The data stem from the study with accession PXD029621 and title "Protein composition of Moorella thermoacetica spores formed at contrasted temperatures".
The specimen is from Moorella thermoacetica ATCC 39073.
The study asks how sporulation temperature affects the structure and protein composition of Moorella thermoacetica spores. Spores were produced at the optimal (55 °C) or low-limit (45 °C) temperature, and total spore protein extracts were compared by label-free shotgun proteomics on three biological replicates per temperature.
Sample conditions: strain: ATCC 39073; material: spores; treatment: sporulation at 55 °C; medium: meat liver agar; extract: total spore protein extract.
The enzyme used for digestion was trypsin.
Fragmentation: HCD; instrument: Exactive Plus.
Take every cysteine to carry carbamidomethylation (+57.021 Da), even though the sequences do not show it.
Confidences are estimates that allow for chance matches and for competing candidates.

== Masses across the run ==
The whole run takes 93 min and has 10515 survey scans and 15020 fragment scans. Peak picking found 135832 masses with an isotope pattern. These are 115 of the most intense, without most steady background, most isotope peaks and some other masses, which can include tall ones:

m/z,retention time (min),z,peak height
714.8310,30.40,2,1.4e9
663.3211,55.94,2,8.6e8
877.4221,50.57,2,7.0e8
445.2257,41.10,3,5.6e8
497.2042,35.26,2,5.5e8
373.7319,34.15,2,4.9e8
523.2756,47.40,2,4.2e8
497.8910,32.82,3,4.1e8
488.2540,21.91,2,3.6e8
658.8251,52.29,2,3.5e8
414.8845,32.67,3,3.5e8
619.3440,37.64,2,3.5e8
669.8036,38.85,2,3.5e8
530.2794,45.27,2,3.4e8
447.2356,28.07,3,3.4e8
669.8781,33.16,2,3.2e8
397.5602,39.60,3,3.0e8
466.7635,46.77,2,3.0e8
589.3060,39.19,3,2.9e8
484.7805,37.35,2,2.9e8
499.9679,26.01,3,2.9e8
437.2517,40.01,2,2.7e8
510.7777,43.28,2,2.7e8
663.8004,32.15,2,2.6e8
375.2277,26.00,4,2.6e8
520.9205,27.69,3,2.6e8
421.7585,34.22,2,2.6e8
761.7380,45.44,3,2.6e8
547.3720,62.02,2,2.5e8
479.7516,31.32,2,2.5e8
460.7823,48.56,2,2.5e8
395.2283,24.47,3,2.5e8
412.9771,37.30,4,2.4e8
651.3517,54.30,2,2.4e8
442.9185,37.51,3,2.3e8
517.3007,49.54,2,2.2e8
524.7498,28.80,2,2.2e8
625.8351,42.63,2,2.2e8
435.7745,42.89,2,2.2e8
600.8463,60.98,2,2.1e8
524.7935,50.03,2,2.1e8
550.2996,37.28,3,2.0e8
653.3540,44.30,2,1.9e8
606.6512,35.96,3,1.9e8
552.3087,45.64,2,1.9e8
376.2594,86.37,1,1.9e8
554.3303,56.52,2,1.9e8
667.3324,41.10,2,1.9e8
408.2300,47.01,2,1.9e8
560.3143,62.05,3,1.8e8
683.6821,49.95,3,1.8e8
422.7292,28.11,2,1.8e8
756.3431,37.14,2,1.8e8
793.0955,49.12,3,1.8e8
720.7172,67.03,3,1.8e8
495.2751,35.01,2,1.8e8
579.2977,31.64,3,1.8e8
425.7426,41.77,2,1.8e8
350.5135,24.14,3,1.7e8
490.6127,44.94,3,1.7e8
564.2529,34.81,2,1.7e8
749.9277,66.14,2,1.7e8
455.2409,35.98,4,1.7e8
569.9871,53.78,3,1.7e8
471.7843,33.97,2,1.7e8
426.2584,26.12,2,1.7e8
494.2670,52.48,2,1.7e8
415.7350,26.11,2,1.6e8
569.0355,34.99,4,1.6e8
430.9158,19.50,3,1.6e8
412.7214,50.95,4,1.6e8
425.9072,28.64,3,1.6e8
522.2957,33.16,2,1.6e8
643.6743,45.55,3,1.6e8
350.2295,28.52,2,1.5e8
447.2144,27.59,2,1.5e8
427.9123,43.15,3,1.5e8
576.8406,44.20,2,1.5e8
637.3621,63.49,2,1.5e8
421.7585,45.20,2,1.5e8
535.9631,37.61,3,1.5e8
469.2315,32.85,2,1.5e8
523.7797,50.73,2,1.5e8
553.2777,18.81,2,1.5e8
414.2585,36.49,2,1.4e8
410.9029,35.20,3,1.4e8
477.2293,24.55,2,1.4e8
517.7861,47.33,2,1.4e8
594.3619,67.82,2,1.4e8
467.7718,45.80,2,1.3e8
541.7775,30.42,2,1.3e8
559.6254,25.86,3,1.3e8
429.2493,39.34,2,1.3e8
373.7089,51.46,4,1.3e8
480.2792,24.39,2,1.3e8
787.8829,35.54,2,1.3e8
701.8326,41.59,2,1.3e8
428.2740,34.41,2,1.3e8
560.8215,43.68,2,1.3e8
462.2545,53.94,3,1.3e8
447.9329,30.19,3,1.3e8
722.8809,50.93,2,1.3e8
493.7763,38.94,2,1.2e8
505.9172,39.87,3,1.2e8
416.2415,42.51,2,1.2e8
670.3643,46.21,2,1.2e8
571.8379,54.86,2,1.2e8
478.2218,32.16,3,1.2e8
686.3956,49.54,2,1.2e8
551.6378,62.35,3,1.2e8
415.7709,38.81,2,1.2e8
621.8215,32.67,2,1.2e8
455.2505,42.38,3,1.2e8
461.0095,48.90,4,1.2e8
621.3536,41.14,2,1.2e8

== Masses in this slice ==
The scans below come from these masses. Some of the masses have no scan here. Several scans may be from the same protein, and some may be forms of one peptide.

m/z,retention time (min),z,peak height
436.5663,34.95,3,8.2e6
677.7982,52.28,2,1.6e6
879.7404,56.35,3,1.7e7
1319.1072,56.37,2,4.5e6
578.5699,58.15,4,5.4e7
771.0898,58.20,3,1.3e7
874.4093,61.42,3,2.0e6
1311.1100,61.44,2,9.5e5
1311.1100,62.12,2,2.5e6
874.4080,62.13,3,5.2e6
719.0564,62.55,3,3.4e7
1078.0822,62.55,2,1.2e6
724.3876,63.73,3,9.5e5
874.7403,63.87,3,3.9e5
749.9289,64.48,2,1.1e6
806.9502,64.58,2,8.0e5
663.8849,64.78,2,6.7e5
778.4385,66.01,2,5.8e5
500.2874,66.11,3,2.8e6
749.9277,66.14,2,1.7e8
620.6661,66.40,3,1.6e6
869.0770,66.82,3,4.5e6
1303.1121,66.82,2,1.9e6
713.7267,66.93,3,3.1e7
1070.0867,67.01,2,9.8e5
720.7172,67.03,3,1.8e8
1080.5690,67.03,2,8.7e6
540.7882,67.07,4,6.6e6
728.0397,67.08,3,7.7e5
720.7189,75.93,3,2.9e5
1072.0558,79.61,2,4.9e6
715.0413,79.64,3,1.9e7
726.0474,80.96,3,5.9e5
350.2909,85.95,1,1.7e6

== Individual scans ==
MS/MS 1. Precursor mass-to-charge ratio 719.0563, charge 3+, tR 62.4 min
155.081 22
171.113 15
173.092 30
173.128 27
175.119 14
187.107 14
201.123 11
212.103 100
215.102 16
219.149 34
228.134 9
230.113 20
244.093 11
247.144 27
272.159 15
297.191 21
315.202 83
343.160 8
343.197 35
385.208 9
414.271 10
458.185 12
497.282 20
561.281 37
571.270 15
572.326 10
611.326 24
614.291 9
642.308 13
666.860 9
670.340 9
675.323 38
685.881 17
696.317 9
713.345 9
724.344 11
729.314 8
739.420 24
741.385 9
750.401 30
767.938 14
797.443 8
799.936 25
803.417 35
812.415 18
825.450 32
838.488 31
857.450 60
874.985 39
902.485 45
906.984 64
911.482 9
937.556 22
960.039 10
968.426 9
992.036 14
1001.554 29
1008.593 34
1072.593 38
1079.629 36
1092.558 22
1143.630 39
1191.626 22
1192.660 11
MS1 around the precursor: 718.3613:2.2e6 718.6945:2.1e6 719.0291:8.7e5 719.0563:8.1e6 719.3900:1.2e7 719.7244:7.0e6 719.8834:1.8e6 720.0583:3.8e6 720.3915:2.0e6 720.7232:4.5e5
Assignment: ATGIVDVENLAAVVKNPAAM(ox)R (confident)
Peak annotations:
m/z 175.119: y1
m/z 561.281: y5
m/z 675.323: y6
m/z 803.417: y7
m/z 902.485: y8
m/z 1001.554: y9
m/z 1072.593: y10
m/z 1143.630: y11
m/z 685.881: y13^2+
m/z 750.401: y14^2+
m/z 799.936: y15^2+
m/z 857.450: y16^2+
m/z 906.984: y17^2+
m/z 992.036: y19^2+
m/z 173.092: b2
m/z 230.113: b3
m/z 343.197: b4
m/z 497.282: y5-CH4SO
m/z 611.326: y6-CH4SO
m/z 739.420: y7-CH4SO
m/z 838.488: y8-CH4SO
m/z 937.556: y9-CH4SO
m/z 1008.593: y10-CH4SO
m/z 1079.629: y11-CH4SO
m/z 767.938: y15-CH4SO^2+
m/z 825.450: y16-CH4SO^2+
m/z 874.985: y17-CH4SO^2+
m/z 960.039: y19-CH4SO^2+
m/z 155.081: b2-H2O
m/z 212.103: b3-H2O
m/z 315.202: a4
m/z 171.113: internal GI
m/z 187.107: internal VD-CO
m/z 215.102: internal VD
m/z 228.134: internal NL
m/z 244.093: internal EN
m/z 272.159: internal TGI
m/z 343.160: internal VEN
m/z 385.208: internal GIVD
m/z 458.185: internal DVEN

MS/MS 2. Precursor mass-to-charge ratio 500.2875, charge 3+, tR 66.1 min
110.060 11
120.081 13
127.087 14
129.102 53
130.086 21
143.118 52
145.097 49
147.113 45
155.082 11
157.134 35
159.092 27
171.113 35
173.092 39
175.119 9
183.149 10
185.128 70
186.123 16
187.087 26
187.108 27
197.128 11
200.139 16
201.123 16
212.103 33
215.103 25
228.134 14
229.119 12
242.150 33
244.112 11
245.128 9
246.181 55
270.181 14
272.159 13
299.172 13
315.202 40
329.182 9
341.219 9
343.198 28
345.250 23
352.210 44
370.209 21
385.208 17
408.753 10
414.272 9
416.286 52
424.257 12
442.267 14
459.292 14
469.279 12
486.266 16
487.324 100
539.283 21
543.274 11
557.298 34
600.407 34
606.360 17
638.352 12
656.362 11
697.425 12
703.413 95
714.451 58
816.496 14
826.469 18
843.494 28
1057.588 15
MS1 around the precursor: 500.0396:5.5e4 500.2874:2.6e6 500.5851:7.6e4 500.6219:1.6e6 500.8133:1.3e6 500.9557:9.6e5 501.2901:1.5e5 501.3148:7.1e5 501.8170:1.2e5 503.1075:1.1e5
Compared with scan 1, the neutral mass is about 656.31 Da lighter. Recurring here: scan 1's b2 and b4. Moved by the same mass: scan 1's y7 to 147.113 (y1 here), y8 to 246.181 (y2 here), y9 to 345.250 (y3 here), y10 to 416.286 (y4 here), y11 to 487.324 (y5 here).
Assignment: ATGIVDVENLAAVVK (confident)
Peak annotations:
m/z 147.113: y1
m/z 246.181: y2
m/z 345.250: y3
m/z 416.286: y4
m/z 487.324: y5
m/z 600.407: y6
m/z 714.451: y7
m/z 843.494: y8
m/z 1057.588: y10
m/z 173.092: b2
m/z 343.198: b4
m/z 442.267: b5
m/z 557.298: b6
m/z 656.362: b7
m/z 129.102: y1-H2O
m/z 130.086: y1-NH3
m/z 697.425: y7-NH3
m/z 826.469: y8-NH3
m/z 155.082: b2-H2O
m/z 212.103: b3-H2O
m/z 424.257: b5-H2O
m/z 539.283: b6-H2O
m/z 638.352: b7-H2O
m/z 145.097: a2
m/z 315.202: a4
m/z 414.272: a5
m/z 143.118: internal GI-CO
m/z 171.113: internal GI
m/z 187.108: internal VD-CO
m/z 200.139: internal NL-CO
m/z 201.123: internal VE-CO
m/z 215.103: internal VD
m/z 228.134: internal NL
m/z 229.119: internal VE
m/z 242.150: internal AAV
m/z 270.181: internal GIV
m/z 272.159: internal TGI
m/z 299.172: internal NLA
m/z 341.219: internal AAVV
m/z 370.209: internal NLAA
m/z 385.208: internal GIVD
Looks chimeric with: LALPFLQAK, charge 2, m/z 500.81; its peaks: b2 185.128, y4 459.292, y5 606.360, y6 703.413, y7 816.496

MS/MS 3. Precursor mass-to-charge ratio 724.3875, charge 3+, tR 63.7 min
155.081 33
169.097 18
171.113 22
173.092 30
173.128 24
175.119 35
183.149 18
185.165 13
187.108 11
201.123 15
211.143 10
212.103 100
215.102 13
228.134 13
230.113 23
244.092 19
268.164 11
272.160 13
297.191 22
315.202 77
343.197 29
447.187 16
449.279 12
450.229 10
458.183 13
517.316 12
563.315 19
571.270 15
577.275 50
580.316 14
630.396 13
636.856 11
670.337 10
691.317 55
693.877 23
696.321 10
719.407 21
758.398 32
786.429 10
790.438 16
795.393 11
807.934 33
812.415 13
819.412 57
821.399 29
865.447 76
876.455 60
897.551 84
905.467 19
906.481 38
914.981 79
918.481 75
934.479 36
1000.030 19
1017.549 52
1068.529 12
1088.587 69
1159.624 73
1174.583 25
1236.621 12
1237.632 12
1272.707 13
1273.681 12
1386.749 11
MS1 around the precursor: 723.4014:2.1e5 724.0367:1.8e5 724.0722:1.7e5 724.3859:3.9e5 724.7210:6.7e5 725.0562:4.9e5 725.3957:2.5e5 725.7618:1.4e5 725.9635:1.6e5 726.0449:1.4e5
Compared with scan 1, this peptide measures about 15.99 Da heavier. The peaks in common include scan 1's b2, b3, b4 and y1. Moved by the same mass: scan 1's y5 to 577.275, y6 to 691.317, y7 to 819.412, y8 to 918.481, y9 to 1017.549.
Assignment: ATGIVDVENLAAVVKNPAAM(diox)R (fairly confident)
Peak annotations:
m/z 175.119: y1
m/z 577.275: y5
m/z 691.317: y6
m/z 819.412: y7
m/z 918.481: y8
m/z 1017.549: y9
m/z 1088.587: y10
m/z 1159.624: y11
m/z 580.316: y11^2+
m/z 1272.707: y12
m/z 636.856: y12^2+
m/z 1386.749: y13
m/z 693.877: y13^2+
m/z 758.398: y14^2+
m/z 807.934: y15^2+
m/z 865.447: y16^2+
m/z 914.981: y17^2+
m/z 1000.030: y19^2+
m/z 173.092: b2
m/z 230.113: b3
m/z 343.197: b4
m/z 155.081: b2-H2O
m/z 212.103: b3-H2O
m/z 315.202: a4
m/z 169.097: internal PA
m/z 171.113: internal GI
m/z 187.108: internal VD-CO
m/z 215.102: internal VD
m/z 228.134: internal NL
m/z 244.092: internal EN
m/z 272.160: internal TGI

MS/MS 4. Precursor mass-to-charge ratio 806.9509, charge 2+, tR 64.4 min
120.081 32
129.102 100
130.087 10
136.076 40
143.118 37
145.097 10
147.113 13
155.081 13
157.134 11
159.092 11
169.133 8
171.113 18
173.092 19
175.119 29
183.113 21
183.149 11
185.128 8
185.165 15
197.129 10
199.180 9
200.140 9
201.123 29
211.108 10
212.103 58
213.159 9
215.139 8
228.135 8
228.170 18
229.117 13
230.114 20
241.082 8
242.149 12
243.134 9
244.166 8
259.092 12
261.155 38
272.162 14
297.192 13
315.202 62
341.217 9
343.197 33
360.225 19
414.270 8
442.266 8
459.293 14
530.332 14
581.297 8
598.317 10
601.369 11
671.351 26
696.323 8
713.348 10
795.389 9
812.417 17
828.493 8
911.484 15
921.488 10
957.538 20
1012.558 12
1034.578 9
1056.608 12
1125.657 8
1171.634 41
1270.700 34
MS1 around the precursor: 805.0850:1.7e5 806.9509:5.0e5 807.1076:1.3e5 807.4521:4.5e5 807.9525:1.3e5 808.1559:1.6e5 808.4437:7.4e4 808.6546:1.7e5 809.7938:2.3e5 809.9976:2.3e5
Relative to scan 2, the neutral mass is about 114.05 Da heavier. Recurring here: scan 2's b2, b4 and b5. Shifted by that mass: scan 2's y1 to 261.155 (y2 here), y2 to 360.225 (y3 here), y3 to 459.293 (y4 here), y4 to 530.332 (y5 here), y5 to 601.369 (y6 here).
Assignment: ATGIVDVENLAAVVKN (confident)
Peak annotations:
m/z 261.155: y2
m/z 360.225: y3
m/z 459.293: y4
m/z 530.332: y5
m/z 601.369: y6
m/z 828.493: y8
m/z 957.538: y9
m/z 1056.608: y10
m/z 1171.634: y11
m/z 1270.700: y12
m/z 173.092: b2
m/z 230.114: b3
m/z 343.197: b4
m/z 442.266: b5
m/z 155.081: b2-H2O
m/z 212.103: b3-H2O
m/z 145.097: a2
m/z 315.202: a4
m/z 414.270: a5
m/z 242.149: internal AAV
m/z 272.162: internal TGI
m/z 341.217: internal AAVV

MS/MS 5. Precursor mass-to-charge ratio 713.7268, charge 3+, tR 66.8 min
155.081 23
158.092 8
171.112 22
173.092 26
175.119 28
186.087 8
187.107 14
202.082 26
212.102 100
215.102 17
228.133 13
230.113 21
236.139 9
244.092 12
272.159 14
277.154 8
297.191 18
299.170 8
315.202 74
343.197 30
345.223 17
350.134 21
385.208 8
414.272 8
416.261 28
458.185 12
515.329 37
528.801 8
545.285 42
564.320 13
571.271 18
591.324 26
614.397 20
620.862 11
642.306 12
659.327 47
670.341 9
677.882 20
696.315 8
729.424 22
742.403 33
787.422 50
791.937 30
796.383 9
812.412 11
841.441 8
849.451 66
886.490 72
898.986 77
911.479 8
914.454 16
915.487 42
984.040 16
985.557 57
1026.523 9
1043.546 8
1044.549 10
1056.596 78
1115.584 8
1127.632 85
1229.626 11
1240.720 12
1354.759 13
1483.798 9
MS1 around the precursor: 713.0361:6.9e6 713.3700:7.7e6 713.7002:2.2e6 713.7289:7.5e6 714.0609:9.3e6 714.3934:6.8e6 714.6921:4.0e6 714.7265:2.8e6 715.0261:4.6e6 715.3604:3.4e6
Relative to scan 1, this peptide measures about 15.99 Da lighter. Recurring here: scan 1's b2, b3, b4 and y1. Shifted by that mass: that scan's y5 to 545.285, y6 to 659.327, y7 to 787.422, y8 to 886.490, y9 to 985.557.
Assignment: ATGIVDVENLAAVVKNPAAMR (confident)
Peak annotations:
m/z 175.119: y1
m/z 545.285: y5
m/z 659.327: y6
m/z 787.422: y7
m/z 886.490: y8
m/z 985.557: y9
m/z 1056.596: y10
m/z 528.801: y10^2+
m/z 1127.632: y11
m/z 564.320: y11^2+
m/z 1240.720: y12
m/z 620.862: y12^2+
m/z 1354.759: y13
m/z 677.882: y13^2+
m/z 1483.798: y14
m/z 742.403: y14^2+
m/z 791.937: y15^2+
m/z 849.451: y16^2+
m/z 898.986: y17^2+
m/z 984.040: y19^2+
m/z 173.092: b2
m/z 230.113: b3
m/z 343.197: b4
m/z 158.092: y1-NH3
m/z 642.306: y6-NH3
m/z 155.081: b2-H2O
m/z 212.102: b3-H2O
m/z 315.202: a4
m/z 187.107: internal VD-CO
m/z 215.102: internal VD
m/z 228.133: internal NL
m/z 244.092: internal EN
m/z 272.159: internal TGI
m/z 299.170: internal NLA
m/z 385.208: internal GIVD
m/z 458.185: internal DVEN
Looks chimeric with: GIYGEYLINAQGEDVVAGIR, charge 3, m/z 713.04; its peaks: b2 171.112, y3 345.223, y4 416.261, y5 515.329, y6 614.397, y7 729.424, b7 796.383, y9 915.487, y10 1043.546

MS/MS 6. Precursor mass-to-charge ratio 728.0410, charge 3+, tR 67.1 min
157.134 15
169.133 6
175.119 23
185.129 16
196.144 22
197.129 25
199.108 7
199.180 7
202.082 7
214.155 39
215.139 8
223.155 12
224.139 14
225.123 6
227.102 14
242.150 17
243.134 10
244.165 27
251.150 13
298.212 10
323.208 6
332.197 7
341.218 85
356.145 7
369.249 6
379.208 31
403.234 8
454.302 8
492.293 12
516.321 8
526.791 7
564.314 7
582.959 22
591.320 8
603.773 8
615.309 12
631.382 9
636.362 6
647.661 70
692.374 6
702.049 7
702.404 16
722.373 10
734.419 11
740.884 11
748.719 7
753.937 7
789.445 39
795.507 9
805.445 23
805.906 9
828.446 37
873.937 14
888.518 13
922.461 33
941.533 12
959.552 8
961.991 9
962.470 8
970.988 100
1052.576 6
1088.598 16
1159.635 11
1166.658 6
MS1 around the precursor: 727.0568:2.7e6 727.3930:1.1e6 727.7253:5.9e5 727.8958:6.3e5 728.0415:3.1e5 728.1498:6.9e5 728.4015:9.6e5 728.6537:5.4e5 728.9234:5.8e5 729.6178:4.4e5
Assignment: not identified

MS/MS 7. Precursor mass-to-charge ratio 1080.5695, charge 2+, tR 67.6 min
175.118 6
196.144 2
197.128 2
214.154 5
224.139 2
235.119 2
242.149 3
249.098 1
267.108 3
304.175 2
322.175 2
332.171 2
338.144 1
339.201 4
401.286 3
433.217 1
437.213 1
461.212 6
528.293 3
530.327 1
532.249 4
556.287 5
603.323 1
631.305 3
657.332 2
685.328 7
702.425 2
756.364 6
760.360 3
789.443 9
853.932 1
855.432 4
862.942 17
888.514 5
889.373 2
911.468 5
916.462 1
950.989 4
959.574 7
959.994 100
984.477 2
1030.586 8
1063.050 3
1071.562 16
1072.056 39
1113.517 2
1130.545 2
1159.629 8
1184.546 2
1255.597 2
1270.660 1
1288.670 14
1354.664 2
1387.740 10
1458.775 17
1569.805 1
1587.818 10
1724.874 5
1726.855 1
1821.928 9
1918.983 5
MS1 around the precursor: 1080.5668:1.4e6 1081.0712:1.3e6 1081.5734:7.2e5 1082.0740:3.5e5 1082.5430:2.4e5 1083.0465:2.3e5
Assignment: QLPPHEAVEEAAVSATELLR (confident)
Peak annotations:
m/z 175.118: y1
m/z 401.286: y3
m/z 530.327: y4
m/z 789.443: y7
m/z 888.514: y8
m/z 1030.586: y10
m/z 1159.629: y11
m/z 1288.670: y12
m/z 1387.740: y13
m/z 1458.775: y14
m/z 1587.818: y15
m/z 1724.874: y16
m/z 862.942: y16^2+
m/z 1821.928: y17
m/z 911.468: y17^2+
m/z 1918.983: y18
m/z 959.994: y18^2+
m/z 242.149: b2
m/z 339.201: b3
m/z 1130.545: b10
m/z 1270.660: y12-H2O
m/z 1569.805: y15-H2O
m/z 853.932: y16-H2O^2+
m/z 950.989: y18-H2O^2+
m/z 224.139: b2-H2O
m/z 322.175: b3-NH3
m/z 556.287: b5-NH3
m/z 685.328: b6-NH3
m/z 756.364: b7-NH3
m/z 855.432: b8-NH3
m/z 984.477: b9-NH3
m/z 1113.517: b10-NH3
m/z 1184.546: b11-NH3
m/z 1255.597: b12-NH3
m/z 1354.664: b13-NH3
m/z 214.154: a2
m/z 1071.562: precursor-H2O^2+
m/z 1072.056: precursor-NH3^2+
m/z 235.119: internal PH
m/z 249.098: internal HE-H2O
m/z 267.108: internal HE
m/z 332.171: internal PPH
m/z 338.144: internal HEA
m/z 437.213: internal HEAV
m/z 461.212: internal PPHE
m/z 532.249: internal PPHEA

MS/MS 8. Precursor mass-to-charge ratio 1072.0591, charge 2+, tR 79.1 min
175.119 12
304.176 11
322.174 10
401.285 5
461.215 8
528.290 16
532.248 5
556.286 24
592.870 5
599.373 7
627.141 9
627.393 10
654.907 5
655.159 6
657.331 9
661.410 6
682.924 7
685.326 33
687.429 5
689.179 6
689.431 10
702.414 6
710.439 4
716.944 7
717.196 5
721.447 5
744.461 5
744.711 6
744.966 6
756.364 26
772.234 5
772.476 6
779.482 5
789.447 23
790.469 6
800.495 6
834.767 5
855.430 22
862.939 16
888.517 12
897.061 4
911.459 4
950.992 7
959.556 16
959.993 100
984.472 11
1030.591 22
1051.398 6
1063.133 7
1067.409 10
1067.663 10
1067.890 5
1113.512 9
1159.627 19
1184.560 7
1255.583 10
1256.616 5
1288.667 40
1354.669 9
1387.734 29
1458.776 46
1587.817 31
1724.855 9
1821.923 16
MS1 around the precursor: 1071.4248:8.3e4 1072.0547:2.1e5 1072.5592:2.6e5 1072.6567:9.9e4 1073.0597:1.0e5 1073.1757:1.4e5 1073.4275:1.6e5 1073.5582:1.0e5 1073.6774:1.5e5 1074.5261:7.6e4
Against scan 7, the neutral mass is about 17.02 Da lighter. Shared peaks include that scan's y13, y14, y15, y16, y16^2+, y17, y17^2+ and y18^2+. Shifted by that mass: that scan's b3 to 322.174, b10 to 1113.512.
Assignment: (pyro)-QLPPHEAVEEAAVSATELLR (confident)
Peak annotations:
m/z 175.119: y1
m/z 401.285: y3
m/z 702.414: y6
m/z 789.447: y7
m/z 888.517: y8
m/z 959.556: y9
m/z 1030.591: y10
m/z 1159.627: y11
m/z 1288.667: y12
m/z 1387.734: y13
m/z 1458.776: y14
m/z 1587.817: y15
m/z 1724.855: y16
m/z 862.939: y16^2+
m/z 1821.923: y17
m/z 911.459: y17^2+
m/z 959.993: y18^2+
m/z 322.174: b3
m/z 556.286: b5
m/z 685.326: b6
m/z 756.364: b7
m/z 855.430: b8
m/z 984.472: b9
m/z 1113.512: b10
m/z 1184.560: b11
m/z 1255.583: b12
m/z 1354.669: b13
m/z 950.992: y18-H2O^2+
m/z 528.290: a5
m/z 657.331: a6
m/z 461.215: internal PPHE
m/z 532.248: internal PPHEA

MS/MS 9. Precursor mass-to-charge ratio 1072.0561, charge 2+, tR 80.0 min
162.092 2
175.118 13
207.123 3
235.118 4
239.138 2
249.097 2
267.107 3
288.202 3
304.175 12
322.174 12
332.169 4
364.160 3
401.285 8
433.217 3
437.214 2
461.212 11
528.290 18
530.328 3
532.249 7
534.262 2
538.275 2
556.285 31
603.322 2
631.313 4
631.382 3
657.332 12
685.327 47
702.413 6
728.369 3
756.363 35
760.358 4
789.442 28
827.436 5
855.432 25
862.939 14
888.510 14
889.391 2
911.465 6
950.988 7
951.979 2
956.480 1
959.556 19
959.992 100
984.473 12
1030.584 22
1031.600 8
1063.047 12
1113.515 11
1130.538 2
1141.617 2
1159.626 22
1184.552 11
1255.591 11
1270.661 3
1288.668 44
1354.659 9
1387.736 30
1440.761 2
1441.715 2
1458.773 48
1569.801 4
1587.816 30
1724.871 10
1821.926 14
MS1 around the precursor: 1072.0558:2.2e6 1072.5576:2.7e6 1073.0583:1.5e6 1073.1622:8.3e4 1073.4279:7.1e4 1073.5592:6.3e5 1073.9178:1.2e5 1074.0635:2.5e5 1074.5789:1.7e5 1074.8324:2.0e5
Same precursor as scan 8. Shared peaks include that scan's y13, y14, y15, y16, y16^2+, y17, y17^2+ and y18^2+.
Assignment: (pyro)-QLPPHEAVEEAAVSATELLR (confident)
Peak annotations:
m/z 175.118: y1
m/z 288.202: y2
m/z 401.285: y3
m/z 530.328: y4
m/z 702.413: y6
m/z 789.442: y7
m/z 888.510: y8
m/z 959.556: y9
m/z 1030.584: y10
m/z 1159.626: y11
m/z 1288.668: y12
m/z 1387.736: y13
m/z 1458.773: y14
m/z 1587.816: y15
m/z 1724.871: y16
m/z 862.939: y16^2+
m/z 1821.926: y17
m/z 911.465: y17^2+
m/z 959.992: y18^2+
m/z 322.174: b3
m/z 556.285: b5
m/z 685.327: b6
m/z 756.363: b7
m/z 855.432: b8
m/z 984.473: b9
m/z 1113.515: b10
m/z 1184.552: b11
m/z 1255.591: b12
m/z 1354.659: b13
m/z 1141.617: y11-H2O
m/z 1270.661: y12-H2O
m/z 1440.761: y14-H2O
m/z 1569.801: y15-H2O
m/z 950.988: y18-H2O^2+
m/z 538.275: b5-H2O
m/z 528.290: a5
m/z 657.332: a6
m/z 728.369: a7
m/z 827.436: a8
m/z 956.480: a9
m/z 1063.047: precursor-H2O^2+
m/z 207.123: internal PH-CO
m/z 235.118: internal PH
m/z 249.097: internal HE-H2O
m/z 267.107: internal HE
m/z 332.169: internal PPH
m/z 364.160: internal PHE
m/z 437.214: internal HEAV
m/z 461.212: internal PPHE
m/z 532.249: internal PPHEA
m/z 534.262: internal PHEAV
m/z 631.313: internal PPHEAV

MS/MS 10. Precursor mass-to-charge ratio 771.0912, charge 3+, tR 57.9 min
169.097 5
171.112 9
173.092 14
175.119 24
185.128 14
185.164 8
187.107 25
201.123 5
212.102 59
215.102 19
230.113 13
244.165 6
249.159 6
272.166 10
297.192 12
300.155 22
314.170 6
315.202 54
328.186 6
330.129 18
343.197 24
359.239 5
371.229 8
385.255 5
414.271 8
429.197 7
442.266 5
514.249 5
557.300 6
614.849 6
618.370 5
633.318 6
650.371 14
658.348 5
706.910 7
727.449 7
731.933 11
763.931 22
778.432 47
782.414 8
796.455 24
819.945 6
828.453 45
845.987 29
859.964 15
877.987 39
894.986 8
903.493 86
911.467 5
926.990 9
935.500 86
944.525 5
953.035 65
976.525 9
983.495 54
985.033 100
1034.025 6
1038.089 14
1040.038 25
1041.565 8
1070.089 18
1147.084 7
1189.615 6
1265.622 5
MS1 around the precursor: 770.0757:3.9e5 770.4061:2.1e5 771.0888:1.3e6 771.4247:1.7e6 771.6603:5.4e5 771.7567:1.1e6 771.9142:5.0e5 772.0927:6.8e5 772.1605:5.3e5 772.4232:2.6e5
Against scan 1, this peptide measures about 156.10 Da heavier. The peaks in common include scan 1's b2, b3, b4 and y1. Shifted by that mass, divided by the ion's charge: scan 1's y13^2+ to 763.931 (y14^2+ here), y14^2+ to 828.453 (y15^2+ here), y15^2+ to 877.987 (y16^2+ here), y16^2+ to 935.500 (y17^2+ here), y17^2+ to 985.033 (y18^2+ here).
Assignment: ATGIVDVENLAAVVKNPAAM(ox)RR (confident)
Peak annotations:
m/z 175.119: y1
m/z 614.849: y11^2+
m/z 650.371: y12^2+
m/z 706.910: y13^2+
m/z 763.931: y14^2+
m/z 828.453: y15^2+
m/z 877.987: y16^2+
m/z 935.500: y17^2+
m/z 985.033: y18^2+
m/z 1070.089: y20^2+
m/z 173.092: b2
m/z 230.113: b3
m/z 343.197: b4
m/z 442.266: b5
m/z 618.370: y12-CH4SO^2+
m/z 731.933: y14-CH4SO^2+
m/z 796.455: y15-CH4SO^2+
m/z 819.945: y15-NH3^2+
m/z 845.987: y16-CH4SO^2+
m/z 926.990: y17-NH3^2+
m/z 953.035: y18-CH4SO^2+
m/z 976.525: y18-NH3^2+
m/z 1038.089: y20-CH4SO^2+
m/z 212.102: b3-H2O
m/z 315.202: a4
m/z 414.271: a5
m/z 169.097: internal PA
m/z 171.112: internal GI
m/z 185.128: internal LA
m/z 187.107: internal VD-CO
m/z 215.102: internal VD
m/z 314.170: internal VDV
m/z 328.186: internal IVD
m/z 371.229: internal TGIV

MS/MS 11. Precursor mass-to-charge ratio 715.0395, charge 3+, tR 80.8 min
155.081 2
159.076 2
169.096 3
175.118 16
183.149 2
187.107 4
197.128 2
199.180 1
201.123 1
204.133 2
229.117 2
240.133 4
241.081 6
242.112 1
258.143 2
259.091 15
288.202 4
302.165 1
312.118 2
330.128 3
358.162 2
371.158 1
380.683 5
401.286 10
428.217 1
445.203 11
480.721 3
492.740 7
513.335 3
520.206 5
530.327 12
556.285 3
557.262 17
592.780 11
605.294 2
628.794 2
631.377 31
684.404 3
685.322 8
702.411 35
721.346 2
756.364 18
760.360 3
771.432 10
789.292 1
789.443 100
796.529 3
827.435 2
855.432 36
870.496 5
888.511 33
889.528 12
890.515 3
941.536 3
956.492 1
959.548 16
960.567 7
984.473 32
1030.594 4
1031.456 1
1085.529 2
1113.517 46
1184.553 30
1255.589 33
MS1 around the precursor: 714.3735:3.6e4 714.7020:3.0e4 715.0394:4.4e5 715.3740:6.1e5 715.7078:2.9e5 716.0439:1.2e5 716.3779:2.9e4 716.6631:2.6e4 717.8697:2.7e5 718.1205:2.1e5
The same neutral mass as scan 9, at another charge. Recurring here: that scan's y2, y3, y4, y6, y7, y8, y9 and y10.
Assignment: (pyro)-QLPPHEAVEEAAVSATELLR (confident)
Peak annotations:
m/z 175.118: y1
m/z 288.202: y2
m/z 401.286: y3
m/z 530.327: y4
m/z 631.377: y5
m/z 702.411: y6
m/z 789.443: y7
m/z 888.511: y8
m/z 959.548: y9
m/z 1030.594: y10
m/z 556.285: b5
m/z 685.322: b6
m/z 756.364: b7
m/z 855.432: b8
m/z 428.217: b8^2+
m/z 984.473: b9
m/z 492.740: b9^2+
m/z 1113.517: b10
m/z 557.262: b10^2+
m/z 1184.553: b11
m/z 592.780: b11^2+
m/z 1255.589: b12
m/z 721.346: b14^2+
m/z 684.404: y6-H2O
m/z 771.432: y7-H2O
m/z 870.496: y8-H2O
m/z 941.536: y9-H2O
m/z 197.128: a2
m/z 827.435: a8
m/z 159.076: internal SA
m/z 169.096: internal VS-H2O
m/z 187.107: internal VS
m/z 201.123: internal VE-CO
m/z 229.117: internal VE
m/z 240.133: internal AVS-H2O
m/z 241.081: internal EE-H2O
m/z 258.143: internal AVS
m/z 259.091: internal EE
m/z 312.118: internal EEA-H2O
m/z 330.128: internal EEA
m/z 358.162: internal VEE

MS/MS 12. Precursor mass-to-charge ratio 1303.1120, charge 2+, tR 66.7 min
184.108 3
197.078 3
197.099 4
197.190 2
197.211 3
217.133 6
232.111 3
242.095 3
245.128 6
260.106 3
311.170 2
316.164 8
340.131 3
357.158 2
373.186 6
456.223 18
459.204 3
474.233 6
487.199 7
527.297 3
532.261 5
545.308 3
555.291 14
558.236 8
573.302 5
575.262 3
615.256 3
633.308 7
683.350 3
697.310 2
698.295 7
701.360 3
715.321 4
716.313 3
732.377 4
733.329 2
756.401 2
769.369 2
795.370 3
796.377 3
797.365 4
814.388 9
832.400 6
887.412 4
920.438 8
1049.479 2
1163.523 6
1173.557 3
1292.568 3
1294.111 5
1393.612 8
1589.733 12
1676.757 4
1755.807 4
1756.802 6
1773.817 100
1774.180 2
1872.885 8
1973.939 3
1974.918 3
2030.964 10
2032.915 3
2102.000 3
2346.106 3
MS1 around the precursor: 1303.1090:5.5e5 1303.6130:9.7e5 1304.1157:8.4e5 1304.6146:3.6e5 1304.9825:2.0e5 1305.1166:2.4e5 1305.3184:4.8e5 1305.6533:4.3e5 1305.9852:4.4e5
Assignment: QMPFAGTVPSPVTENEGMVTGNWR (confident)
Peak annotations:
m/z 532.261: y4
m/z 633.308: y5
m/z 732.377: y6
m/z 920.438: y8
m/z 1049.479: y9
m/z 1163.523: y10
m/z 1292.568: y11
m/z 1393.612: y12
m/z 697.310: y12^2+
m/z 1589.733: y14
m/z 795.370: y14^2+
m/z 1676.757: y15
m/z 1773.817: y16
m/z 887.412: y16^2+
m/z 1872.885: y17
m/z 1973.939: y18
m/z 2030.964: y19
m/z 2102.000: y20
m/z 2346.106: y22
m/z 1173.557: y22^2+
m/z 260.106: b2
m/z 357.158: b3
m/z 575.262: b5
m/z 733.329: b7
m/z 832.400: b8
m/z 1755.807: y16-H2O
m/z 1756.802: y16-NH3
m/z 242.095: b2-H2O
m/z 340.131: b3-NH3
m/z 487.199: b4-NH3
m/z 558.236: b5-NH3
m/z 615.256: b6-NH3
m/z 715.321: b7-H2O
m/z 814.388: b8-H2O
m/z 232.111: a2
m/z 1294.111: precursor-H2O^2+
m/z 217.133: internal PF-CO
m/z 245.128: internal PF
m/z 316.164: internal PFA
m/z 373.186: internal PFAG
m/z 474.233: internal PFAGT
m/z 573.302: internal PFAGTV

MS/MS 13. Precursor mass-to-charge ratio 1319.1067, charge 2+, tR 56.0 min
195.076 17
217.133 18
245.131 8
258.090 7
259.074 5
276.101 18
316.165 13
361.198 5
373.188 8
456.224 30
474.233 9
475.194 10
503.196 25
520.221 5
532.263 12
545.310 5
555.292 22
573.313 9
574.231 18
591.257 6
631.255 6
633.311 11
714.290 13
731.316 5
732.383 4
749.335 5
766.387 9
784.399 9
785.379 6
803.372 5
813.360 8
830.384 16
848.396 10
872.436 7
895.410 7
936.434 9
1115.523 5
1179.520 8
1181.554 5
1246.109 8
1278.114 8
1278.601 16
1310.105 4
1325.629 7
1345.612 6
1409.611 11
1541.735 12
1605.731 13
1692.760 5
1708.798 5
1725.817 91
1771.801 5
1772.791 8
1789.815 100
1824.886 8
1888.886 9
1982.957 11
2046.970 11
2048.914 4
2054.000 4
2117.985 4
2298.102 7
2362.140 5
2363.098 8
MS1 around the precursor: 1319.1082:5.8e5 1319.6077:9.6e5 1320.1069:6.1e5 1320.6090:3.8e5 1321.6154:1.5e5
Against scan 12, this peptide measures about 31.99 Da heavier. The peaks in common include scan 12's y4, y5 and y6.
Assignment: QM(ox)PFAGTVPSPVTENEGM(ox)VTGNWR (confident)
Peak annotations:
m/z 361.198: y2
m/z 532.263: y4
m/z 633.311: y5
m/z 732.383: y6
m/z 936.434: y8
m/z 1179.520: y10
m/z 1409.611: y12
m/z 1605.731: y14
m/z 803.372: y14^2+
m/z 1692.760: y15
m/z 1789.815: y16
m/z 895.410: y16^2+
m/z 1888.886: y17
m/z 2046.970: y19
m/z 2117.985: y20
m/z 1181.554: y22^2+
m/z 276.101: b2
m/z 520.221: b4
m/z 591.257: b5
m/z 749.335: b7
m/z 848.396: b8
m/z 872.436: y8-CH4SO
m/z 1115.523: y10-CH4SO
m/z 1345.612: y12-CH4SO
m/z 1541.735: y14-CH4SO
m/z 1725.817: y16-CH4SO
m/z 1771.801: y16-H2O
m/z 1772.791: y16-NH3
m/z 1824.886: y17-CH4SO
m/z 1982.957: y19-CH4SO
m/z 2054.000: y20-CH4SO
m/z 2298.102: y22-CH4SO
m/z 258.090: b2-H2O
m/z 259.074: b2-NH3
m/z 456.224: b4-CH4SO
m/z 503.196: b4-NH3
m/z 574.231: b5-NH3
m/z 631.255: b6-NH3
m/z 731.316: b7-H2O
m/z 784.399: b8-CH4SO
m/z 830.384: b8-H2O
m/z 1310.105: precursor-H2O^2+
m/z 316.165: internal PFA
m/z 373.188: internal PFAG
m/z 474.233: internal PFAGT

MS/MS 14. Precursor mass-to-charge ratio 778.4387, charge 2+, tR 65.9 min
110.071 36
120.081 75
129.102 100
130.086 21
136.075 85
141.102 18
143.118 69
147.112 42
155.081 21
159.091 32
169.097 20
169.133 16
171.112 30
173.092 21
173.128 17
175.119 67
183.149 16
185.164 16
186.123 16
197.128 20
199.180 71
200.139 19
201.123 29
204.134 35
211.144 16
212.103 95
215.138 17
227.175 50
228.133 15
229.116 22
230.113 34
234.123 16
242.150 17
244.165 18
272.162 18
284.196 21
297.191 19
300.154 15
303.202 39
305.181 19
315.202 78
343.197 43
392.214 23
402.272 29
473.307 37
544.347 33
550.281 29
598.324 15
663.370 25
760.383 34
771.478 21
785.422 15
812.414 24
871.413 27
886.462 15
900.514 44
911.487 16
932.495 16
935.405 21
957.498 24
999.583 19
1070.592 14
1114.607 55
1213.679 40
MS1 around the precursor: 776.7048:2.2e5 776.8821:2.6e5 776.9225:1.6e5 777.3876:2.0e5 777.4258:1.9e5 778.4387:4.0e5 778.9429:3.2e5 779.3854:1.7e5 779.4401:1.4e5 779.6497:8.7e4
Assignment: not identified

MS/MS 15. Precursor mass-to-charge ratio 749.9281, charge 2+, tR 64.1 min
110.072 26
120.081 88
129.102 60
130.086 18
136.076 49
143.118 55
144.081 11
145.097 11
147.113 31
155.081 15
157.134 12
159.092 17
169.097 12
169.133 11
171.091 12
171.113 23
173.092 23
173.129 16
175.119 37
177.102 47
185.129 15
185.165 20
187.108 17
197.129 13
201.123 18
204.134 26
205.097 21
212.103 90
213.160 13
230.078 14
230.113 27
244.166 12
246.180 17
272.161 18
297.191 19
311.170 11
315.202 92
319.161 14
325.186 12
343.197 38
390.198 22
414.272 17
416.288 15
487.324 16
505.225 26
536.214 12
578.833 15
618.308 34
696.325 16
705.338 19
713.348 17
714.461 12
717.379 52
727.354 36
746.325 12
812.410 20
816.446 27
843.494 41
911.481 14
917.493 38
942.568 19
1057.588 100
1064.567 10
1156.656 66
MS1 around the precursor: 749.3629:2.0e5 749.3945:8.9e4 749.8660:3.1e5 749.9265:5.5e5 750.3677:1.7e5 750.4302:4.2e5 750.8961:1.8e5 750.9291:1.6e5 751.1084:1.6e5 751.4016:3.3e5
The same neutral mass as scan 2, at another charge, but 2 min earlier. Recurring here: scan 2's b2, b4, y1, y2, y4, y5, y8 and y10.
Assignment: ATGIVDVENLAAVVK (confident)
Peak annotations:
m/z 147.113: y1
m/z 246.180: y2
m/z 416.288: y4
m/z 487.324: y5
m/z 843.494: y8
m/z 942.568: y9
m/z 1057.588: y10
m/z 1156.656: y11
m/z 578.833: y11^2+
m/z 173.092: b2
m/z 230.113: b3
m/z 343.197: b4
m/z 129.102: y1-H2O
m/z 130.086: y1-NH3
m/z 155.081: b2-H2O
m/z 212.103: b3-H2O
m/z 325.186: b4-H2O
m/z 145.097: a2
m/z 315.202: a4
m/z 272.161: internal TGI

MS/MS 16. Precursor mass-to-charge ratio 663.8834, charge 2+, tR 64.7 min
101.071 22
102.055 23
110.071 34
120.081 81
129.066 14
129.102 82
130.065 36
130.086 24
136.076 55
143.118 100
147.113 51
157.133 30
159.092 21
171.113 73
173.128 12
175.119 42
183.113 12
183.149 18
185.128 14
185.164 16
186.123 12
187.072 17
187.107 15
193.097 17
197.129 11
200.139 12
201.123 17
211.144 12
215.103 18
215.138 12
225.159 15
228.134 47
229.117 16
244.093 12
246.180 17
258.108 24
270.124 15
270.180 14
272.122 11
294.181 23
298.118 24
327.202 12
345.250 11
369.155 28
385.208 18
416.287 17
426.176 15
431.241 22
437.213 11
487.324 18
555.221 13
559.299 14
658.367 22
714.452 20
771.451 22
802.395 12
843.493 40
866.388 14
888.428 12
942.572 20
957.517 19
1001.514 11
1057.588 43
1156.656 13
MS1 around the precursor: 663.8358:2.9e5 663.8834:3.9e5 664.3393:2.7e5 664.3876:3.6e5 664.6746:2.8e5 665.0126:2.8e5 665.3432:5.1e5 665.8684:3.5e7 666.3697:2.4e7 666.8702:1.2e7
Against scan 2, the neutral mass is about 172.09 Da lighter. The peaks in common include that scan's y1, y2, y3, y4, y5, y7, y8 and y10. Moved by the same mass: that scan's b4 to 171.113 (b2 here), b5 to 270.180 (b3 here), b6 to 385.208 (b4 here).
Assignment: GIVDVENLAAVVK (confident)
Peak annotations:
m/z 147.113: y1
m/z 246.180: y2
m/z 345.250: y3
m/z 416.287: y4
m/z 487.324: y5
m/z 714.452: y7
m/z 843.493: y8
m/z 1057.588: y10
m/z 1156.656: y11
m/z 171.113: b2
m/z 270.180: b3
m/z 385.208: b4
m/z 129.102: y1-H2O
m/z 130.086: y1-NH3
m/z 143.118: a2
m/z 102.055: immonium E

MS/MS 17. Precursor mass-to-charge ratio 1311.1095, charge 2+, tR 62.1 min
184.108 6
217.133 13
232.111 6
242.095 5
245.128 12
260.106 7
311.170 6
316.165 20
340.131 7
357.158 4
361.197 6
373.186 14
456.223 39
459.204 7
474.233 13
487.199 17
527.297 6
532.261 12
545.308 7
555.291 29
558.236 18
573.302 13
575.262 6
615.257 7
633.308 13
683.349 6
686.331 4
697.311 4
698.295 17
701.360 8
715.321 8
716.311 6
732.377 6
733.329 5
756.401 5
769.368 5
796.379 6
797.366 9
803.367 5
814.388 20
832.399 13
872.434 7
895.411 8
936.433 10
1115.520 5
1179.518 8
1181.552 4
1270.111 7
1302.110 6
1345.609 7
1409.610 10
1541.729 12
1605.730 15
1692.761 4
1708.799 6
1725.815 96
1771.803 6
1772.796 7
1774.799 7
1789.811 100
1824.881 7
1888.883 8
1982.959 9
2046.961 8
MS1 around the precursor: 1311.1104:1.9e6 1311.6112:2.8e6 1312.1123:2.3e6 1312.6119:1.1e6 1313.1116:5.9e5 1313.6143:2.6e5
Against scan 13, this peptide measures about 15.99 Da lighter. The peaks in common include that scan's y14, y14^2+, y15, y16, y16^2+, y17, y19 and y22^2+. Shifted by that mass: scan 13's b2 to 260.106, b5 to 575.262, b7 to 733.329, b8 to 832.399.
Assignment: QMPFAGTVPSPVTENEGM(ox)VTGNWR (confident)
Peak annotations:
m/z 361.197: y2
m/z 532.261: y4
m/z 633.308: y5
m/z 732.377: y6
m/z 936.433: y8
m/z 1179.518: y10
m/z 1409.610: y12
m/z 1605.730: y14
m/z 803.367: y14^2+
m/z 1692.761: y15
m/z 1789.811: y16
m/z 895.411: y16^2+
m/z 1888.883: y17
m/z 2046.961: y19
m/z 1181.552: y22^2+
m/z 260.106: b2
m/z 357.158: b3
m/z 575.262: b5
m/z 733.329: b7
m/z 832.399: b8
m/z 872.434: y8-CH4SO
m/z 1115.520: y10-CH4SO
m/z 1345.609: y12-CH4SO
m/z 1541.729: y14-CH4SO
m/z 1725.815: y16-CH4SO
m/z 1771.803: y16-H2O
m/z 1772.796: y16-NH3
m/z 1824.881: y17-CH4SO
m/z 1982.959: y19-CH4SO
m/z 242.095: b2-H2O
m/z 340.131: b3-NH3
m/z 487.199: b4-NH3
m/z 558.236: b5-NH3
m/z 615.257: b6-NH3
m/z 715.321: b7-H2O
m/z 716.311: b7-NH3
m/z 814.388: b8-H2O
m/z 232.111: a2
m/z 1302.110: precursor-H2O^2+
m/z 217.133: internal PF-CO
m/z 245.128: internal PF
m/z 316.165: internal PFA
m/z 373.186: internal PFAG
m/z 474.233: internal PFAGT
m/z 573.302: internal PFAGTV

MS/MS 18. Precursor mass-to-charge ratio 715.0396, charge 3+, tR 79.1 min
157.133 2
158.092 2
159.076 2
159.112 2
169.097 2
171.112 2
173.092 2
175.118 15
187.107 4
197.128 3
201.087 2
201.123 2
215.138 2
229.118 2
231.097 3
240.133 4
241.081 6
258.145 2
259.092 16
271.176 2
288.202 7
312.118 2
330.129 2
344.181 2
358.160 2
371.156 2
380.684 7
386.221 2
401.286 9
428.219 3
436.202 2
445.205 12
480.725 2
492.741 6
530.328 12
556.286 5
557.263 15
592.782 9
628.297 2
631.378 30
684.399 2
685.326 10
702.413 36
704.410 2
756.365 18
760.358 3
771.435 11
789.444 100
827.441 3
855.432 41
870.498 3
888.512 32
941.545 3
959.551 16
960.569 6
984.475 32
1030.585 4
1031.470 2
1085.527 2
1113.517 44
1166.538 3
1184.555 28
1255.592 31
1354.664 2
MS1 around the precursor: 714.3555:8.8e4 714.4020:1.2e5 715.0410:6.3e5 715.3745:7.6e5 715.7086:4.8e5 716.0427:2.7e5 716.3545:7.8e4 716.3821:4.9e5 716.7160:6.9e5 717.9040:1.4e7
Same precursor as scan 11, but 2 min earlier. Shared peaks include that scan's y3, y4, y5, y6, y7, y8, y9 and y10.
Assignment: (pyro)-QLPPHEAVEEAAVSATELLR (confident)
Peak annotations:
m/z 175.118: y1
m/z 288.202: y2
m/z 401.286: y3
m/z 530.328: y4
m/z 631.378: y5
m/z 702.413: y6
m/z 789.444: y7
m/z 888.512: y8
m/z 959.551: y9
m/z 1030.585: y10
m/z 556.286: b5
m/z 685.326: b6
m/z 756.365: b7
m/z 855.432: b8
m/z 428.219: b8^2+
m/z 984.475: b9
m/z 492.741: b9^2+
m/z 1113.517: b10
m/z 557.263: b10^2+
m/z 1184.555: b11
m/z 592.782: b11^2+
m/z 1255.592: b12
m/z 628.297: b12^2+
m/z 1354.664: b13
m/z 158.092: y1-NH3
m/z 271.176: y2-NH3
m/z 684.399: y6-H2O
m/z 771.435: y7-H2O
m/z 386.221: y7-H2O^2+
m/z 870.498: y8-H2O
m/z 941.545: y9-H2O
m/z 1166.538: b11-H2O
m/z 197.128: a2
m/z 827.441: a8
m/z 1085.527: a10
m/z 159.076: internal SA
m/z 159.112: internal VS-CO
m/z 169.097: internal VS-H2O
m/z 171.112: internal AV
m/z 173.092: internal AT
m/z 187.107: internal VS
m/z 201.087: internal EA
m/z 201.123: internal VE-CO
m/z 229.118: internal VE
m/z 231.097: internal TE
m/z 240.133: internal AVS-H2O
m/z 241.081: internal EE-H2O
m/z 258.145: internal AVS
m/z 259.092: internal EE
m/z 312.118: internal EEA-H2O
m/z 330.129: internal EEA
m/z 344.181: internal TEL
m/z 358.160: internal VEE

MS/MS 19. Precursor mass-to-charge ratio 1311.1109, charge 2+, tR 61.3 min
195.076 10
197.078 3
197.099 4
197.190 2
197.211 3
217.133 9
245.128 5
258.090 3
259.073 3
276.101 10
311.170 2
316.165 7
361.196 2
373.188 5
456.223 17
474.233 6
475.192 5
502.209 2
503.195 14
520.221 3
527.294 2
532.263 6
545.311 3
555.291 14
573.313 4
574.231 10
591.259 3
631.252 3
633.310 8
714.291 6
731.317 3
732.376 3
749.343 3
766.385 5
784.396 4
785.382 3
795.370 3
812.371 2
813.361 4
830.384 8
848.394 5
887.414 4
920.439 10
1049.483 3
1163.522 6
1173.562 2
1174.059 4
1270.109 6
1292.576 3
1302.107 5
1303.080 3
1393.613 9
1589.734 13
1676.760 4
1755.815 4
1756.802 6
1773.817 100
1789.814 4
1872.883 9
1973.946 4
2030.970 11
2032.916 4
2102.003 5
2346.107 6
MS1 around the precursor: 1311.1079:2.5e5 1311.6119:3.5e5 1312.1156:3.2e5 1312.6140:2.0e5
The same precursor as scan 17. A modification may sit on another residue here, which would move the fragments between the two sites. Shared peaks include that scan's y2, y4, y5 and y6.
Assignment: QM(ox)PFAGTVPSPVTENEGMVTGNWR (confident)
Peak annotations:
m/z 361.196: y2
m/z 532.263: y4
m/z 633.310: y5
m/z 732.376: y6
m/z 920.439: y8
m/z 1049.483: y9
m/z 1163.522: y10
m/z 1292.576: y11
m/z 1393.613: y12
m/z 1589.734: y14
m/z 795.370: y14^2+
m/z 1676.760: y15
m/z 1773.817: y16
m/z 887.414: y16^2+
m/z 1872.883: y17
m/z 1973.946: y18
m/z 2030.970: y19
m/z 2102.003: y20
m/z 2346.107: y22
m/z 1173.562: y22^2+
m/z 276.101: b2
m/z 520.221: b4
m/z 591.259: b5
m/z 848.394: b8
m/z 1755.815: y16-H2O
m/z 1756.802: y16-NH3
m/z 258.090: b2-H2O
m/z 259.073: b2-NH3
m/z 456.223: b4-CH4SO
m/z 502.209: b4-H2O
m/z 503.195: b4-NH3
m/z 574.231: b5-NH3
m/z 631.252: b6-NH3
m/z 731.317: b7-H2O
m/z 784.396: b8-CH4SO
m/z 830.384: b8-H2O
m/z 1302.107: precursor-H2O^2+
m/z 217.133: internal PF-CO
m/z 245.128: internal PF
m/z 316.165: internal PFA
m/z 373.188: internal PFAG
m/z 474.233: internal PFAGT
m/z 1174.059: y22^2+ isotope

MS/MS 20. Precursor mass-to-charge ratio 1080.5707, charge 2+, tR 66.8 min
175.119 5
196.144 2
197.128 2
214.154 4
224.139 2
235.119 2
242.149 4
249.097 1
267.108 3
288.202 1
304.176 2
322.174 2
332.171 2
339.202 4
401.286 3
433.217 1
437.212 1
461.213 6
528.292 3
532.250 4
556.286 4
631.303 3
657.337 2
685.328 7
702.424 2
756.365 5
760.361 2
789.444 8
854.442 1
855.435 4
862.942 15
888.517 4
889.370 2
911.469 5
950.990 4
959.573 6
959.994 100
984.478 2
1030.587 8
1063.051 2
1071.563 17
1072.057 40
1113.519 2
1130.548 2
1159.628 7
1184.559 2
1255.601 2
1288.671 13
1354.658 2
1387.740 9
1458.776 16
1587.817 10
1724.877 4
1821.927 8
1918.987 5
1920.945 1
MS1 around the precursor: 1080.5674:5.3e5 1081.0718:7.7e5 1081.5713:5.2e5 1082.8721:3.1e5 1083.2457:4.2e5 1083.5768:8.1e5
Same precursor as scan 7. Recurring here: scan 7's y14, y15, y16, y16^2+, y17, y17^2+, y18 and y18^2+.
Assignment: QLPPHEAVEEAAVSATELLR (confident)
Peak annotations:
m/z 175.119: y1
m/z 288.202: y2
m/z 401.286: y3
m/z 789.444: y7
m/z 888.517: y8
m/z 1030.587: y10
m/z 1159.628: y11
m/z 1288.671: y12
m/z 1387.740: y13
m/z 1458.776: y14
m/z 1587.817: y15
m/z 1724.877: y16
m/z 862.942: y16^2+
m/z 1821.927: y17
m/z 911.469: y17^2+
m/z 1918.987: y18
m/z 959.994: y18^2+
m/z 242.149: b2
m/z 339.202: b3
m/z 1130.548: b10
m/z 950.990: y18-H2O^2+
m/z 224.139: b2-H2O
m/z 322.174: b3-NH3
m/z 556.286: b5-NH3
m/z 685.328: b6-NH3
m/z 756.365: b7-NH3
m/z 854.442: b8-H2O
m/z 855.435: b8-NH3
m/z 984.478: b9-NH3
m/z 1113.519: b10-NH3
m/z 1184.559: b11-NH3
m/z 1255.601: b12-NH3
m/z 1354.658: b13-NH3
m/z 214.154: a2
m/z 1071.563: precursor-H2O^2+
m/z 1072.057: precursor-NH3^2+
m/z 235.119: internal PH
m/z 249.097: internal HE-H2O
m/z 267.108: internal HE
m/z 332.171: internal PPH
m/z 437.212: internal HEAV
m/z 461.213: internal PPHE
m/z 532.250: internal PPHEA

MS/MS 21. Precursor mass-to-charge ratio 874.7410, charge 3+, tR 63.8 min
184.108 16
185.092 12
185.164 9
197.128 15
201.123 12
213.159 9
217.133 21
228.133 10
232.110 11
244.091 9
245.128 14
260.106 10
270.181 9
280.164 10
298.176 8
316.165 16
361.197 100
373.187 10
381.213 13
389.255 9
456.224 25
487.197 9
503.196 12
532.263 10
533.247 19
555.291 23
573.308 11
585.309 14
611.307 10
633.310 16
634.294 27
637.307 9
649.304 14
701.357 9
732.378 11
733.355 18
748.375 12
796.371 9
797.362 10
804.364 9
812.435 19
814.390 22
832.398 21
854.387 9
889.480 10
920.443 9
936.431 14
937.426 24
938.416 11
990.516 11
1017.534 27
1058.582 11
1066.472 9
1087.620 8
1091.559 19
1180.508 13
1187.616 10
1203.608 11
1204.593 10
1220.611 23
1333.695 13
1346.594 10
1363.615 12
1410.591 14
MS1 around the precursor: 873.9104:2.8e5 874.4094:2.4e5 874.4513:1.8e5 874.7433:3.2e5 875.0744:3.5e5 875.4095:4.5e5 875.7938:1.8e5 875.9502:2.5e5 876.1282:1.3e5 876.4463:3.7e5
Relative to scan 19, this peptide measures about 0.99 Da heavier. Shared peaks include that scan's y2. Moved by the same mass: that scan's y4 to 533.247, y5 to 634.294, y6 to 733.355.
Assignment: QMPFAGTVPSPVTENEGM(ox)VTGN(deam)WR (fairly confident)
Peak annotations:
m/z 361.197: y2
m/z 533.247: y4
m/z 634.294: y5
m/z 733.355: y6
m/z 937.426: y8
m/z 1066.472: y9
m/z 1180.508: y10
m/z 1410.591: y12
m/z 260.106: b2
m/z 832.398: b8
m/z 1346.594: y12-CH4SO
m/z 936.431: y17-H2O^2+
m/z 487.197: b4-NH3
m/z 814.390: b8-H2O
m/z 232.110: a2
m/z 280.164: internal TVP-H2O
m/z 298.176: internal TVP
m/z 316.165: internal PFA
m/z 373.187: internal PFAG
m/z 381.213: internal VPSP
m/z 611.307: internal PSPVTE

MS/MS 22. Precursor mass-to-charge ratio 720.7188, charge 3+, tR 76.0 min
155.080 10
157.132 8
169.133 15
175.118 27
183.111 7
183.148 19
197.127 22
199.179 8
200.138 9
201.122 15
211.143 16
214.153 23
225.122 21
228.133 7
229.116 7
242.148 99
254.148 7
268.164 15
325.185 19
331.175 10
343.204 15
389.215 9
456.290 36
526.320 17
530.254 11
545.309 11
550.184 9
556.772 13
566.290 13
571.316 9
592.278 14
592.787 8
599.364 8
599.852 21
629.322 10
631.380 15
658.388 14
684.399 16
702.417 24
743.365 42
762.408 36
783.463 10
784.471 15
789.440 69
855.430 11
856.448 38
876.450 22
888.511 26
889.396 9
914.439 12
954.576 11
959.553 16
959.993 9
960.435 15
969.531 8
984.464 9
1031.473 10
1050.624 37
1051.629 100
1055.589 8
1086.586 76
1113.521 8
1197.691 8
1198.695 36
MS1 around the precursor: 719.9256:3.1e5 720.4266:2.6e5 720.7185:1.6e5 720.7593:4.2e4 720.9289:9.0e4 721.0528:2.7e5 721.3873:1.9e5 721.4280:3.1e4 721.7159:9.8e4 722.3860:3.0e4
The same neutral mass as scan 20, in a different charge state, but 9 min later. Recurring here: that scan's b2, y1, y7, y8 and y18^2+.
Assignment: QLPPHEAVEEAAVSATELLR (fairly confident)
Peak annotations:
m/z 175.118: y1
m/z 631.380: y5
m/z 702.417: y6
m/z 789.440: y7
m/z 888.511: y8
m/z 959.553: y9
m/z 959.993: y18^2+
m/z 242.148: b2
m/z 684.399: y6-H2O
m/z 343.204: y6-NH3^2+
m/z 571.316: y11-H2O^2+
m/z 225.122: b2-NH3
m/z 855.430: b8-NH3
m/z 984.464: b9-NH3
m/z 1113.521: b10-NH3
m/z 556.772: b10-H2O^2+
m/z 592.787: b11-NH3^2+
m/z 214.153: a2

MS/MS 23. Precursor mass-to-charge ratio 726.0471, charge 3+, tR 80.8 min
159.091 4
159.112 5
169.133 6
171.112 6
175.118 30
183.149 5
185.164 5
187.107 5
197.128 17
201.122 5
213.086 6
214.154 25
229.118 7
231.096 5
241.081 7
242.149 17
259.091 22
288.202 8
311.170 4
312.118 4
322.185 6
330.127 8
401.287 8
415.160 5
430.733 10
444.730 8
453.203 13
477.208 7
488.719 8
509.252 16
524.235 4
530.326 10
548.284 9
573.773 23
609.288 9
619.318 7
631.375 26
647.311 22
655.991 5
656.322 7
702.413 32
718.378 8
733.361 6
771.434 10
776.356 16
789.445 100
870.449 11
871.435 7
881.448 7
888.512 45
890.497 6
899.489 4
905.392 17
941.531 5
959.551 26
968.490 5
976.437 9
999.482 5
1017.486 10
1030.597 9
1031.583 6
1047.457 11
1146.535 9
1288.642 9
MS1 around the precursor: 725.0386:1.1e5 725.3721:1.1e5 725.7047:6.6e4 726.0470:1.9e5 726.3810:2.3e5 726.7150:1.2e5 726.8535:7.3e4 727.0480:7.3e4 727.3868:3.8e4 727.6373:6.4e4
Assignment: QLPPH(ox)EAVEEAAVSATELLR (tentative) or QLP(ox)PHEAVEEAAVSATELLR (doubtful) or QLPP(ox)HEAVEEAAVSATELLR (doubtful)
Peak annotations, taking the likeliest candidate:
m/z 175.118: y1
m/z 288.202: y2
m/z 401.287: y3
m/z 530.326: y4
m/z 631.375: y5
m/z 702.413: y6
m/z 789.445: y7
m/z 888.512: y8
m/z 959.551: y9
m/z 1030.597: y10
m/z 242.149: b2
m/z 444.730: b8^2+
m/z 1017.486: b9
m/z 509.252: b9^2+
m/z 1146.535: b10
m/z 573.773: b10^2+
m/z 609.288: b11^2+
m/z 771.434: y7-H2O
m/z 941.531: y9-H2O
m/z 870.449: b8-H2O
m/z 871.435: b8-NH3
m/z 999.482: b9-H2O
m/z 214.154: a2
m/z 159.112: internal VS-CO
m/z 171.112: internal AV
m/z 187.107: internal VS
m/z 201.122: internal VE-CO
m/z 213.086: internal TE-H2O
m/z 229.118: internal VE
m/z 231.096: internal TE
m/z 241.081: internal EE-H2O
m/z 259.091: internal EE
m/z 312.118: internal EEA-H2O
m/z 330.127: internal EEA
m/z 477.208: internal PPH(ox)E
m/z 647.311: internal PPH(ox)EAV

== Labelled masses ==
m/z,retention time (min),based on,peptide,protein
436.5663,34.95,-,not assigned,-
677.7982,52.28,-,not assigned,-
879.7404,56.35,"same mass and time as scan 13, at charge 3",QM(ox)PFAGTVPSPVTENEGM(ox)VTGNWR,Moth_1593
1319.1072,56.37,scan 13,QM(ox)PFAGTVPSPVTENEGM(ox)VTGNWR,Moth_1593
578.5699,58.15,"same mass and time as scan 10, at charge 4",ATGIVDVENLAAVVKNPAAM(ox)RR,Moth_1593
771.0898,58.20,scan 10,ATGIVDVENLAAVVKNPAAM(ox)RR,Moth_1593
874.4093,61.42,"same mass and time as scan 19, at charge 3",QM(ox)PFAGTVPSPVTENEGMVTGNWR,Moth_1593
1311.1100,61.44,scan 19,QM(ox)PFAGTVPSPVTENEGMVTGNWR,Moth_1593
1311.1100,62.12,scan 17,QMPFAGTVPSPVTENEGM(ox)VTGNWR,Moth_1593
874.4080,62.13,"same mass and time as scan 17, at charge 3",QMPFAGTVPSPVTENEGM(ox)VTGNWR,Moth_1593
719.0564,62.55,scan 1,ATGIVDVENLAAVVKNPAAM(ox)R,Moth_1593
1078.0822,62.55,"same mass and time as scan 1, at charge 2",ATGIVDVENLAAVVKNPAAM(ox)R,Moth_1593
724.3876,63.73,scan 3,ATGIVDVENLAAVVKNPAAM(diox)R,Moth_1593
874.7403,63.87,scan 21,QMPFAGTVPSPVTENEGM(ox)VTGN(deam)WR,Moth_1593
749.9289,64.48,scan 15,ATGIVDVENLAAVVK,Moth_1593
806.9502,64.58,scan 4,ATGIVDVENLAAVVKN,Moth_1593
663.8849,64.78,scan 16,GIVDVENLAAVVK,Moth_1593
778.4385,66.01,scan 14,not assigned,-
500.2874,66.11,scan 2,ATGIVDVENLAAVVK,Moth_1593
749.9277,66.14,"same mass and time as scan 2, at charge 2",ATGIVDVENLAAVVK,Moth_1593
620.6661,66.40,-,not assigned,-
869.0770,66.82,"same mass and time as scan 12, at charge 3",QMPFAGTVPSPVTENEGMVTGNWR,Moth_1593
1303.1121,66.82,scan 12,QMPFAGTVPSPVTENEGMVTGNWR,Moth_1593
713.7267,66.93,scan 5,ATGIVDVENLAAVVKNPAAMR,Moth_1593
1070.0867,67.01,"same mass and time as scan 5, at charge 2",ATGIVDVENLAAVVKNPAAMR,Moth_1593
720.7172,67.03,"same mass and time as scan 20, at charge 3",QLPPHEAVEEAAVSATELLR,Moth_1593
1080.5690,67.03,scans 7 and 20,QLPPHEAVEEAAVSATELLR,Moth_1593
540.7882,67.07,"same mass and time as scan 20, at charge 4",QLPPHEAVEEAAVSATELLR,Moth_1593
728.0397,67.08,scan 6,not assigned,-
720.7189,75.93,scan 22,QLPPHEAVEEAAVSATELLR,Moth_1593
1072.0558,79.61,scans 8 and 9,(pyro)-QLPPHEAVEEAAVSATELLR,Moth_1593
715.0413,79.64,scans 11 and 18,(pyro)-QLPPHEAVEEAAVSATELLR,Moth_1593
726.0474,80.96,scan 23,QLPPH(ox)EAVEEAAVSATELLR (only a guess),"Moth_1593, if the peptide is right"
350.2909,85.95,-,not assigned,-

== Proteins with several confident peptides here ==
- Scans 1, 2, 3, 4, 5, 7, 8, 9, 10, 11, 12, 13, 15, 16, 17, 18, 19, 20, 21 and 22: 7 peptides of Oxalate oxidoreductase subunit delta (Moth_1593, Q2RI40). These scans cover residues 177-198 and 207-250 of its 315 residues. Scan 23 may belong here too.